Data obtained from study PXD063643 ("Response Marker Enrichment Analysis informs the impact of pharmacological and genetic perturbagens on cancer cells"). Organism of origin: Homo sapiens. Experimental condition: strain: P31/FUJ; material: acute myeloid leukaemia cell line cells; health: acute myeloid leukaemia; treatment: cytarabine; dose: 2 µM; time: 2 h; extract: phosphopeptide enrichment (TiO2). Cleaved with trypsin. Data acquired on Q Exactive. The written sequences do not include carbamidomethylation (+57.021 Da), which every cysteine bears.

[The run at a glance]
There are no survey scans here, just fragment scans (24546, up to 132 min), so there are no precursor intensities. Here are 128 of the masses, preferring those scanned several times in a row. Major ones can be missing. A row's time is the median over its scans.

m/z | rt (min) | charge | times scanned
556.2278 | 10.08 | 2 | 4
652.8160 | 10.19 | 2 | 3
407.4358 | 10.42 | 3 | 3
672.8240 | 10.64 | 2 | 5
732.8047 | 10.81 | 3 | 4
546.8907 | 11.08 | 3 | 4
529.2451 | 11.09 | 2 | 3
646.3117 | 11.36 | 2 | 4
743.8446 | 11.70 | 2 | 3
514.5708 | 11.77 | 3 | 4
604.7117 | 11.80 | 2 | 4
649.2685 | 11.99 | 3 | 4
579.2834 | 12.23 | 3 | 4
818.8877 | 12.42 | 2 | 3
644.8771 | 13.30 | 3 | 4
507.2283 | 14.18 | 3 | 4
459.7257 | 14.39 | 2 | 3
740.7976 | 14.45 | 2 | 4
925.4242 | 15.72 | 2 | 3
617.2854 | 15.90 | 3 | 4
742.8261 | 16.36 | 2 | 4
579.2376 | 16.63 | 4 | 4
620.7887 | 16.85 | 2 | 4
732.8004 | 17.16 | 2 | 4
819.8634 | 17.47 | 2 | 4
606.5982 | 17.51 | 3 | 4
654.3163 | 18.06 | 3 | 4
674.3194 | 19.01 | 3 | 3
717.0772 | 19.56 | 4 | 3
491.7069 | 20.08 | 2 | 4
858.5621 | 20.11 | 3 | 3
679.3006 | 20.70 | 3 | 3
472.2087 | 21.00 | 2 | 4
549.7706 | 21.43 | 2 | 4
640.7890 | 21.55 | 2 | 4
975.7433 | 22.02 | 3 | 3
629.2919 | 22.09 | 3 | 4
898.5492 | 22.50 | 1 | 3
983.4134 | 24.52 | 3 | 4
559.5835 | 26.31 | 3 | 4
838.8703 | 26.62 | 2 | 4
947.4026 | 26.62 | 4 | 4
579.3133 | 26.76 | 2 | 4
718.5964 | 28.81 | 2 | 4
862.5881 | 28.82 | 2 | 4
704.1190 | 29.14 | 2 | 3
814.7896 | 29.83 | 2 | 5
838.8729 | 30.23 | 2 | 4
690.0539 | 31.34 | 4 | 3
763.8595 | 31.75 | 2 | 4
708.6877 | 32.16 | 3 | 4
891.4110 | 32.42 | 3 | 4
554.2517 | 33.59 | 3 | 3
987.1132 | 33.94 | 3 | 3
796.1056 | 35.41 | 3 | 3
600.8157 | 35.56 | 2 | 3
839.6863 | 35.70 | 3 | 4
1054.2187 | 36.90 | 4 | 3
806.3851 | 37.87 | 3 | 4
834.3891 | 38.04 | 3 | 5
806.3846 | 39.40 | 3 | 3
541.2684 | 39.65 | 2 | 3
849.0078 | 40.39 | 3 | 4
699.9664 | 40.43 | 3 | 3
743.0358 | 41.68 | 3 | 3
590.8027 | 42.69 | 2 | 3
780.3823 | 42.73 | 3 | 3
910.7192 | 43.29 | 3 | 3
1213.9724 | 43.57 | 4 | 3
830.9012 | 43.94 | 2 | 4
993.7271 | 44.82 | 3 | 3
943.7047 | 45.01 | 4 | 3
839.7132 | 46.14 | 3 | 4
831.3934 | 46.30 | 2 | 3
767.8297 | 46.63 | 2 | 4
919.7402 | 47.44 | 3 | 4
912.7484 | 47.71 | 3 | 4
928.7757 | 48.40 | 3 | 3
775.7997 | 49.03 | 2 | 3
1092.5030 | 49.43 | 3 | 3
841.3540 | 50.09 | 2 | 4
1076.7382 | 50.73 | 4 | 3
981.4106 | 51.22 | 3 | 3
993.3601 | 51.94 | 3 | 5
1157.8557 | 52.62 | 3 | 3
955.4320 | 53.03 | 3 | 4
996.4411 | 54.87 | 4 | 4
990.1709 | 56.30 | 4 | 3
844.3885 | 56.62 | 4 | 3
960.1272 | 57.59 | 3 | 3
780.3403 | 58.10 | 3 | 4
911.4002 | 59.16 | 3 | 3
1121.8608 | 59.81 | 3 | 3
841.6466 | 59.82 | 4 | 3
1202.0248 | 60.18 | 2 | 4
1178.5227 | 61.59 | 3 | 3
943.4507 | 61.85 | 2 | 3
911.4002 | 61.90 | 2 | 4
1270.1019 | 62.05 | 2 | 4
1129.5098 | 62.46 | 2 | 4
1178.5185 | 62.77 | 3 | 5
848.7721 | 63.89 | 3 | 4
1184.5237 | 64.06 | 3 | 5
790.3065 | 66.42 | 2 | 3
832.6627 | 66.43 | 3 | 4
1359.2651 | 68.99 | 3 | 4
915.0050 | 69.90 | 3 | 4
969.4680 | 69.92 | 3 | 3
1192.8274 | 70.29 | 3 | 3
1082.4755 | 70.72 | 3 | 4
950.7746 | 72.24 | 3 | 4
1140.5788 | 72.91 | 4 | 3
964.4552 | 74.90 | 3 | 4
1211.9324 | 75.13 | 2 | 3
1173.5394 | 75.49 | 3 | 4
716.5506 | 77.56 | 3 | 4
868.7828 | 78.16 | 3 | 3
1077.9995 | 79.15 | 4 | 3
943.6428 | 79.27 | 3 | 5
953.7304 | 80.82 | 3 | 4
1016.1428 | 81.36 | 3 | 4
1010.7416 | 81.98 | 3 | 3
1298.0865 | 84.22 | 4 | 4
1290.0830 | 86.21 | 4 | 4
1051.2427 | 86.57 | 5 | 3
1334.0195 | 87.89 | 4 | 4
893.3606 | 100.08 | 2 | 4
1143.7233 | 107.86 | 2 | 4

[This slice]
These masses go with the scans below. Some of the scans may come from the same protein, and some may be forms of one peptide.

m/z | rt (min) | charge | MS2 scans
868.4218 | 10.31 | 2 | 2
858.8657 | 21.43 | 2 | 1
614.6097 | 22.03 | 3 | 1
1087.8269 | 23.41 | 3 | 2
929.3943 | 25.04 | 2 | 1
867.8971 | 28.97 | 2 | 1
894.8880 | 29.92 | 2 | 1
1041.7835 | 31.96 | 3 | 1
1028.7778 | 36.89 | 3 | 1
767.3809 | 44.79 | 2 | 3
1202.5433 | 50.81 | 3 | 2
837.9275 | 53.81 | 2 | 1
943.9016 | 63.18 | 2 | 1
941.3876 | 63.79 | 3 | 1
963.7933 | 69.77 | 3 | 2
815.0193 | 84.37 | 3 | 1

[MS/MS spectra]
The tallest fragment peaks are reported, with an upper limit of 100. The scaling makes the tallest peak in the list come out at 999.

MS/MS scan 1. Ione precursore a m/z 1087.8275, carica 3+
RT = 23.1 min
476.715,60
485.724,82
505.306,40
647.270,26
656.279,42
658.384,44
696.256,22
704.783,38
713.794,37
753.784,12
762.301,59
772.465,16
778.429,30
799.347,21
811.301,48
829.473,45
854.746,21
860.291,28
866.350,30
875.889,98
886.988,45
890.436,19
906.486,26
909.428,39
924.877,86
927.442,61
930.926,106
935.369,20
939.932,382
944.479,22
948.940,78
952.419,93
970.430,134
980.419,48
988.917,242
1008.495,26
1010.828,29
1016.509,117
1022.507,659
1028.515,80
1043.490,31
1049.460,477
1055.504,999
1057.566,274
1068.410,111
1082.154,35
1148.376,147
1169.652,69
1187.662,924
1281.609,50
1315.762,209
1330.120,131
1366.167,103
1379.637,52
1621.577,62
Likeliest peptide: unidentified

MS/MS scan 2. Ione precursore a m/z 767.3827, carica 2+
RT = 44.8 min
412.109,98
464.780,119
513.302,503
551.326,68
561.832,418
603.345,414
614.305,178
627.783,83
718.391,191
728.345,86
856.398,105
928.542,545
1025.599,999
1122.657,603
Likeliest peptide: TET(+79.97)PPPLASLNVSK
Estimated probability: 70%
Runners-up: T(+79.97)ETPPPLASLNVSK [20%]
These differ only in where the modification sits.
Source protein: Protein LSM12 (LSM12, Q3MHD2)
Identified fragments (top candidate): y9 928.54, y9^2+ 464.78, y10 1025.60, y10^2+ 513.30, y11 1122.66, y11^2+ 561.83, b3 412.11, y12-H3PO4^2+ 603.35, precursor-H3PO4^2+ 718.39

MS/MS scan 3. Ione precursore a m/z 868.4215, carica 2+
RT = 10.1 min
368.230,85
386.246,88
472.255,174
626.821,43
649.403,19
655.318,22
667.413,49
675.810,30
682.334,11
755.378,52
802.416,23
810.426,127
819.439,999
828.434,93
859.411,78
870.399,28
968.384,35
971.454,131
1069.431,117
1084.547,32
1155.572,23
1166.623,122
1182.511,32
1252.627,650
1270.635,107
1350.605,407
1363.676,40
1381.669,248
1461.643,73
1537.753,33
Likeliest peptide: KKEPAITSQNS(+79.97)PEAR
Estimated probability: 95%
Runners-up: none close
Source protein: Transcription elongation factor A protein 1 (TCEA1, P23193)
Identified fragments: y4 472.26, y8 968.38, y9 1069.43, y10 1182.51, y12 1350.61, y12^2+ 675.81, b3 386.25, b6 667.41, y6-H3PO4 655.32, y8-H3PO4 870.40, y9-H3PO4 971.45, y10-H3PO4 1084.55, y11-H3PO4 1155.57, y12-H3PO4 1252.63, y12-H3PO4^2+ 626.82, y13-H3PO4 1381.67, y13-H2O 1461.64, y14-H3PO4^2+ 755.38, b3-H2O 368.23, b6-H2O 649.40, b11-H3PO4 1166.62, precursor-H3PO4^2+ 819.44, precursor-H2O^2+ 859.41

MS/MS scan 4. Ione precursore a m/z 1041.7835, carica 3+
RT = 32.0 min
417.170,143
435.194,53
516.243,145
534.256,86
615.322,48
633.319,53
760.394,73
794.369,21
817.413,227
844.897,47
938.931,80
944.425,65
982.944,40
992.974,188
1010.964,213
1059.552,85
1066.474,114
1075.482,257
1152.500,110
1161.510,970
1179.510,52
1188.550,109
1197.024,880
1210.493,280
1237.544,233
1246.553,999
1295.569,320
Likeliest peptide: ADFTVVAGDEGSSTTGGSS(+79.97)EENKGPSGSAVSR
Estimated probability: 35%
Runners-up: ADFTVVAGDEGSSTTGGS(+79.97)SEENKGPSGSAVSR [35%]; ADFTVVAGDEGSSTT(+79.97)GGSSEENKGPSGSAVSR [10%]
These differ only in where the modification sits.
Source protein: DNA ligase 3 (LIG3, P49916), if the peptide is right
Identified fragments (top candidate): y8 760.39, y9 817.41, y11 1059.55, y25^2+ 1210.49, y27^2+ 1295.57, b4 435.19, b5 534.26, b6 633.32, y17-H3PO4^2+ 794.37, y18-H3PO4^2+ 844.90, y20-H3PO4^2+ 938.93, y22-H3PO4^2+ 1010.96, y23-H3PO4^2+ 1075.48, y25-H3PO4^2+ 1161.51, y26-H3PO4^2+ 1197.02, y27-H3PO4^2+ 1246.55, b4-H2O 417.17, b5-H2O 516.24, b6-H2O 615.32

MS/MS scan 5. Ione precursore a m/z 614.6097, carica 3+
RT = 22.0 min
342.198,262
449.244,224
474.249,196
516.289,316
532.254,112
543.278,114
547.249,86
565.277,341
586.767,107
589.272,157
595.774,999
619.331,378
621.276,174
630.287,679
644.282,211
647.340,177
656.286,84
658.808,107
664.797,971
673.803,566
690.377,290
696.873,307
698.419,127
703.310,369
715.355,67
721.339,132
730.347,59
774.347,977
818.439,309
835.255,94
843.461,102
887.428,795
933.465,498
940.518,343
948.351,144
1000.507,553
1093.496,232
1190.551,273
Likeliest peptide: ANVLSS(+79.97)PCDQAGLHHR
Estimated probability: 95%
Runners-up: none close
Source protein: Protein FAM53B (FAM53B, Q14153)
Identified fragments: y3 449.24, y5 619.33, y6 690.38, y7 818.44, y8 933.47, y9 1093.50, y9^2+ 547.25, y10 1190.55, y10^2+ 595.77, y10-H2O^2+ 586.77, y11-H3PO4^2+ 630.29, y12-H3PO4^2+ 673.80, y13-H3PO4^2+ 730.35

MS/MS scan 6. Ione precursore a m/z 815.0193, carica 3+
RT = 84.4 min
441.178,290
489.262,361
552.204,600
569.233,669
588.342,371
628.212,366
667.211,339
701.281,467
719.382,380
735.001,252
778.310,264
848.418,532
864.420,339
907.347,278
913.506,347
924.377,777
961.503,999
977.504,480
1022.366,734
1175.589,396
Likeliest peptide: QQDS(+79.97)QPEEVM(+15.99)DVLEMVENVK
Estimated probability: 90%
Runners-up: none close
Source protein: Pinin (PNN, Q9H307)
Identified fragments: y4 489.26, y5 588.34, y6 719.38, y7 848.42, y8 961.50, y10 1175.59, b5 667.21, b8 1022.37, b4-H3PO4 441.18, b5-H3PO4 569.23, b8-H3PO4 924.38

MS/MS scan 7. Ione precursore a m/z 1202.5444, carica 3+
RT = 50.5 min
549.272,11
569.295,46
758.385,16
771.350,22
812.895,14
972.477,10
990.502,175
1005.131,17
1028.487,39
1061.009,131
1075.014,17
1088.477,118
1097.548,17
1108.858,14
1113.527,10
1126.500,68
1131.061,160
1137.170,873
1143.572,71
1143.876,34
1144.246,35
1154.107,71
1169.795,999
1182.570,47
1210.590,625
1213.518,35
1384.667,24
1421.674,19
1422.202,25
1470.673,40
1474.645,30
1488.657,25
Likeliest peptide: LVDVS(+79.97)PDRGS(+79.97)PPSRVPQALNFSPEESDSTFSK
Estimated probability: 90%
Runners-up: none close
Source protein: G2 and S phase-expressed protein 1 (GTSE1, Q9NYZ3)
Identified fragments: y5 569.30, y7 771.35, y10 1126.50, y11 1213.52, y13 1474.65, y20^2+ 1113.53, y22^2+ 1210.59, y19-H2O^2+ 1061.01, b10-H3PO4 1088.48, b15-H3PO4^2+ 812.90

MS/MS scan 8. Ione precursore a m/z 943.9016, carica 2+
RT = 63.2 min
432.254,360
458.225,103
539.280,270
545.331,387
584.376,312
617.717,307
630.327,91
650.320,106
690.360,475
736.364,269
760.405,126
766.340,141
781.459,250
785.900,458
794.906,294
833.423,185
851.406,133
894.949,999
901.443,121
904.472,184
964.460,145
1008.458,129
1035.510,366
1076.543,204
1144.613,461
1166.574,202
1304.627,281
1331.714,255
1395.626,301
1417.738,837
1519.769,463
Likeliest peptide: PAGS(+79.97)VNDMALDAFDLDR
Estimated probability: 90%
Runners-up: none close
Source protein: Ena/VASP-like protein (EVL, Q9UI08)
Identified fragments: y6 736.36, y7 851.41, y8 964.46, y9 1035.51, y10 1166.57, y12 1395.63

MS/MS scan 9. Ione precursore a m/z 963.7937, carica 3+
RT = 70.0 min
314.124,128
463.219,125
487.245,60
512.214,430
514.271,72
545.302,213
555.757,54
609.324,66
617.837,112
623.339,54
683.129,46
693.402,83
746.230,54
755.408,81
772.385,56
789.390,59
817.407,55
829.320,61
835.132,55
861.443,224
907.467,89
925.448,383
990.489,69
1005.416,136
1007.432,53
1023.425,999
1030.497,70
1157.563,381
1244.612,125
Likeliest peptide: EAEALLQSMGLTPESPIVPPPM(+15.99)S(+79.97)PSSK
Estimated probability: 65%
Runners-up: EAEALLQSMGLTPESPIVPPPM(+15.99)SPSS(+79.97)K [10%]; EAEALLQSMGLTPESPIVPPPM(+15.99)SPS(+79.97)SK [10%]
These differ only in where the modification sits.
Source protein: a variant or close relative of Cytoplasmic dynein 1 intermediate chain 2 (DYNC1I2, Q13409)
Identified fragments (top candidate): y7 829.32, y9 1023.43, y9^2+ 512.21, b7 755.41, b10 1030.50, b12 1244.61, y5-H3PO4 487.25, y9-H3PO4 925.45, y9-H2O 1005.42, y9-H3PO4^2+ 463.22, y12-H3PO4^2+ 617.84, b6-H2O 609.32, PESPIV internal 623.34

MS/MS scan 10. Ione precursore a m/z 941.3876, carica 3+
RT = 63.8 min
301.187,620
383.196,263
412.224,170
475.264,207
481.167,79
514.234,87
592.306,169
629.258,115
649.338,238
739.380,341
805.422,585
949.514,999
Likeliest peptide: S(+79.97)VVDMDLDDTDDGDDNAPLFYQPGK
Estimated probability: 90%
Runners-up: none close
Source protein: E3 ubiquitin-protein ligase UBR5 (UBR5, O95071)
Identified fragments: y3 301.19, y5 592.31, y6 739.38, y8 949.51, y8^2+ 475.26, b4 481.17, y4-NH3 412.22, b4-H3PO4 383.20, b5-H3PO4 514.23, b6-H3PO4 629.26, PLFYQ internal 649.34

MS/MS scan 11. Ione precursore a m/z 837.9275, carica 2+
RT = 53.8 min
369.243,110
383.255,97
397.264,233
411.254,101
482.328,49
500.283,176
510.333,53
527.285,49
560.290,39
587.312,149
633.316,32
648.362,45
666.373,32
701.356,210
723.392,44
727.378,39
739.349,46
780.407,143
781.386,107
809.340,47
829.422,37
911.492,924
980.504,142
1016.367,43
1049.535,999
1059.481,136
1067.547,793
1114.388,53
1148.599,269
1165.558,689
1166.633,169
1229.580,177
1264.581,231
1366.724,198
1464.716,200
Likeliest peptide: IPSIVSS(+79.97)PLNSPLDR
Estimated probability: 95%
Runners-up: none close
Source protein: Nuclear pore complex protein Nup153 (NUP153, P49790)
Identified fragments: y4 500.28, y5 587.31, y6 701.36, y8 911.49, y11 1264.58, y13 1464.72, y14^2+ 781.39, b4 411.25, b5 510.33, y9-H3PO4 980.50, y10-H3PO4 1067.55, y11-H3PO4 1166.63, y13-H3PO4 1366.72, b7-H3PO4 666.37, precursor-NH3^2+ 829.42

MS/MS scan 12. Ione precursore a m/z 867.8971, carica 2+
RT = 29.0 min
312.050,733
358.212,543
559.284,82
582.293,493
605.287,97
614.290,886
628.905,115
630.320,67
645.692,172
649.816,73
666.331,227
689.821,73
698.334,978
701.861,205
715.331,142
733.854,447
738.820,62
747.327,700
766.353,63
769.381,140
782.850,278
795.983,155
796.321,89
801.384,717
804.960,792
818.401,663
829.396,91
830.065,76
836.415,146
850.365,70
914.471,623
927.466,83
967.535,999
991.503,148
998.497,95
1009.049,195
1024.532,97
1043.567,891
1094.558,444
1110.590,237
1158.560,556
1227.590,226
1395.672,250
Likeliest peptide: GIAPAS(+79.97)PM(+15.99)LGNASNPNK
Estimated probability: 99%
Runners-up: none close
Source protein: MAP/microtubule affinity-regulating kinase 3 (MARK3, P27448)
Identified fragments: y3 358.21, y5 559.28, y6 630.32, y8 801.38, y9 914.47, y11 1158.56, y14^2+ 747.33, y15^2+ 782.85, y11-CH4SO 1094.56, y12-H3PO4 1227.59, y12-H3PO4^2+ 614.29, y13-H3PO4^2+ 649.82, y14-H3PO4 1395.67, y14-H3PO4^2+ 698.33, y14-CH4SO^2+ 715.33, y14-NH3^2+ 738.82, y15-H3PO4^2+ 733.85

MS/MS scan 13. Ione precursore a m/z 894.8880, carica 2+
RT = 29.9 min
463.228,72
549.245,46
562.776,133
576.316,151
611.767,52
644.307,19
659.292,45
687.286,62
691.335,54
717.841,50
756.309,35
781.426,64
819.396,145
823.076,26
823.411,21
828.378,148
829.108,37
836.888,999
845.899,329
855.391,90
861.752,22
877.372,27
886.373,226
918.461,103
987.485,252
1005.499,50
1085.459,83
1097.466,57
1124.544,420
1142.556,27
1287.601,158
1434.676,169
Likeliest peptide: QQFYHS(+79.97)VQDLSGGSR
Estimated probability: 99%
Runners-up: none close
Source protein: Serine/threonine-protein kinase A-Raf (ARAF, P10398)
Identified fragments: y5 463.23, y6 576.32, y7 691.34, y8 819.40, y9 918.46, y10 1085.46, y11^2+ 611.77, y10-H3PO4 987.49, y11-H3PO4 1124.54, y11-H3PO4^2+ 562.78, y12-H3PO4 1287.60, y12-H3PO4^2+ 644.31, y13-H3PO4 1434.68, y13-H3PO4^2+ 717.84, b4-H2O 549.25, b5-NH3 687.29, precursor-H3PO4^2+ 845.90, precursor-NH3^2+ 886.37

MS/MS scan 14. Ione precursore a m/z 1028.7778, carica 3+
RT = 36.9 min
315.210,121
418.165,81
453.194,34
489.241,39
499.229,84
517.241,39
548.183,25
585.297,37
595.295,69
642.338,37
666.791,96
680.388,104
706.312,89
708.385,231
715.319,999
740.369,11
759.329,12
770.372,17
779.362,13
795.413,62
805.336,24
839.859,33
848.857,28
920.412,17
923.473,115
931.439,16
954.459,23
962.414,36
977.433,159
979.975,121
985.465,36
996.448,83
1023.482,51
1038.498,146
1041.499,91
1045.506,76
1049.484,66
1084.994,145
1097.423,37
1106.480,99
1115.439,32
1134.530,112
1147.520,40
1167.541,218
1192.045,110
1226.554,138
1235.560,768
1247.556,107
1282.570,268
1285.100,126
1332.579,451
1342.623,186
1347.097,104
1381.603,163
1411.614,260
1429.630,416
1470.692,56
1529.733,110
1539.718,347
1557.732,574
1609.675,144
Likeliest peptide: SS(+79.97)FNVSDVARPEAAGSPPEEGGCTEGTPAK
Estimated probability: 45%
Runners-up: S(+79.97)SFNVSDVARPEAAGSPPEEGGCTEGTPAK [40%]
These differ only in where the modification sits.
Source protein: Rho GTPase-activating protein 45 (ARHGAP45, Q92619)
Identified fragments (top candidate): y9 920.41, y10 977.43, y11 1106.48, y13 1332.58, y13^2+ 666.79, y14 1429.63, y14^2+ 715.32, y21^2+ 1049.48, y22^2+ 1084.99, y23^2+ 1134.53, y24^2+ 1192.05, y25^2+ 1235.56, y26^2+ 1285.10, y6-NH3 585.30, y14-H2O 1411.61, y14-H2O^2+ 706.31, y20-H2O^2+ 962.41, y25-H2O^2+ 1226.55, b4-H3PO4 418.17, b5-H3PO4 517.24, b10-H3PO4 1045.51, b13-H3PO4 1342.62, b15-H3PO4 1470.69, b16-H3PO4 1557.73, b16-H3PO4^2+ 779.36

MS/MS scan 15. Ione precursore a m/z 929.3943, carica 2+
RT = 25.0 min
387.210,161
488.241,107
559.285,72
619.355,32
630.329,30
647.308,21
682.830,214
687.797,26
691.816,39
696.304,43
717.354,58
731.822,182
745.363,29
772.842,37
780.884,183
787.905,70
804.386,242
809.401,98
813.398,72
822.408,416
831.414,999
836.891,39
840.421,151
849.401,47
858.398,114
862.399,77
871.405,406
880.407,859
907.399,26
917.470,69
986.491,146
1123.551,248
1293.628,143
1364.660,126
Likeliest peptide: TPVAS(+79.97)THS(+79.97)ISSAATPDR
Estimated probability: 75%
Runners-up: TPVAST(+79.97)HS(+79.97)ISSAATPDR [20%]
These differ only in where the modification sits.
Source protein: MAP/microtubule affinity-regulating kinase 3 (MARK3, P27448)
Identified fragments (top candidate): y5 559.29, y7 717.35, y8 804.39, y9 917.47, y10-H3PO4 986.49, y11-H3PO4 1123.55, y13-H3PO4^2+ 696.30, y14-H3PO4^2+ 731.82, precursor-H3PO4^2+ 880.41

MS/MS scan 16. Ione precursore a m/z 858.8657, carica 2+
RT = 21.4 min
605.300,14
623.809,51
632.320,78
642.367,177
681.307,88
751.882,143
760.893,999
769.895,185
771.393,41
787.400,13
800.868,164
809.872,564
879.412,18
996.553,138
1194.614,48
Likeliest peptide: (+42.01)-SKS(+79.97)ES(+79.97)PKEPEQLR
Estimated probability: 75%
Runners-up: (+42.01)-S(+79.97)KSES(+79.97)PKEPEQLR [10%]
These differ only in where the modification sits.
Source protein: Heterogeneous nuclear ribonucleoprotein A1 (HNRNPA1, P09651) (or a close relative)
Identified fragments (top candidate): y5 642.37, y6 771.39, y8 996.55, y10-H3PO4 1194.61, y11-H3PO4^2+ 681.31, precursor-H3PO4^2+ 809.87

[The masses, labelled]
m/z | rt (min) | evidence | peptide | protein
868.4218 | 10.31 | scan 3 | KKEPAITSQNS(+79.97)PEAR | TCEA1
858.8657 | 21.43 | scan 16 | (+42.01)-SKS(+79.97)ES(+79.97)PKEPEQLR (site uncertain) | HNRNPA1 (or a close relative)
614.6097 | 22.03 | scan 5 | ANVLSS(+79.97)PCDQAGLHHR | FAM53B
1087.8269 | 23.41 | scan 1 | unlabelled | -
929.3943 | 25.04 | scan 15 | TPVAS(+79.97)THS(+79.97)ISSAATPDR (site uncertain) | MARK3
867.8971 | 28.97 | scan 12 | GIAPAS(+79.97)PM(+15.99)LGNASNPNK | MARK3
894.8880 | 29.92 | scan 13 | QQFYHS(+79.97)VQDLSGGSR | ARAF
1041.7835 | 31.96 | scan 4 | ADFTVVAGDEGSSTTGGSS(+79.97)EENKGPSGSAVSR (only a guess) | LIG3, if the peptide is right
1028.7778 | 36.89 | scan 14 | SS(+79.97)FNVSDVARPEAAGSPPEEGGCTEGTPAK (site uncertain) | ARHGAP45
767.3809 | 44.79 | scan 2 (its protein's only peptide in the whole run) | TET(+79.97)PPPLASLNVSK (site uncertain) | LSM12 (rests on one peptide)
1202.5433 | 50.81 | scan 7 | LVDVS(+79.97)PDRGS(+79.97)PPSRVPQALNFSPEESDSTFSK | GTSE1
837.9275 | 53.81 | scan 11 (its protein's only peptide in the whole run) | IPSIVSS(+79.97)PLNSPLDR | NUP153 (rests on one peptide)
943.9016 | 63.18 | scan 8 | PAGS(+79.97)VNDMALDAFDLDR | EVL
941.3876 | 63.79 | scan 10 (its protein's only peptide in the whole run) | S(+79.97)VVDMDLDDTDDGDDNAPLFYQPGK | UBR5 (rests on one peptide)
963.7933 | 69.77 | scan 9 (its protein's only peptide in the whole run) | EAEALLQSMGLTPESPIVPPPM(+15.99)S(+79.97)PSSK (site uncertain) | a variant or close relative of DYNC1I2 (rests on one peptide)
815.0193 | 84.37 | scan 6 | QQDS(+79.97)QPEEVM(+15.99)DVLEMVENVK | PNN

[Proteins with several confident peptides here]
- Scans 12 and 15: 2 peptides of MAP/microtubule affinity-regulating kinase 3 (MARK3, P27448). These scans cover residues 464-480 and 536-552 of its 753 residues.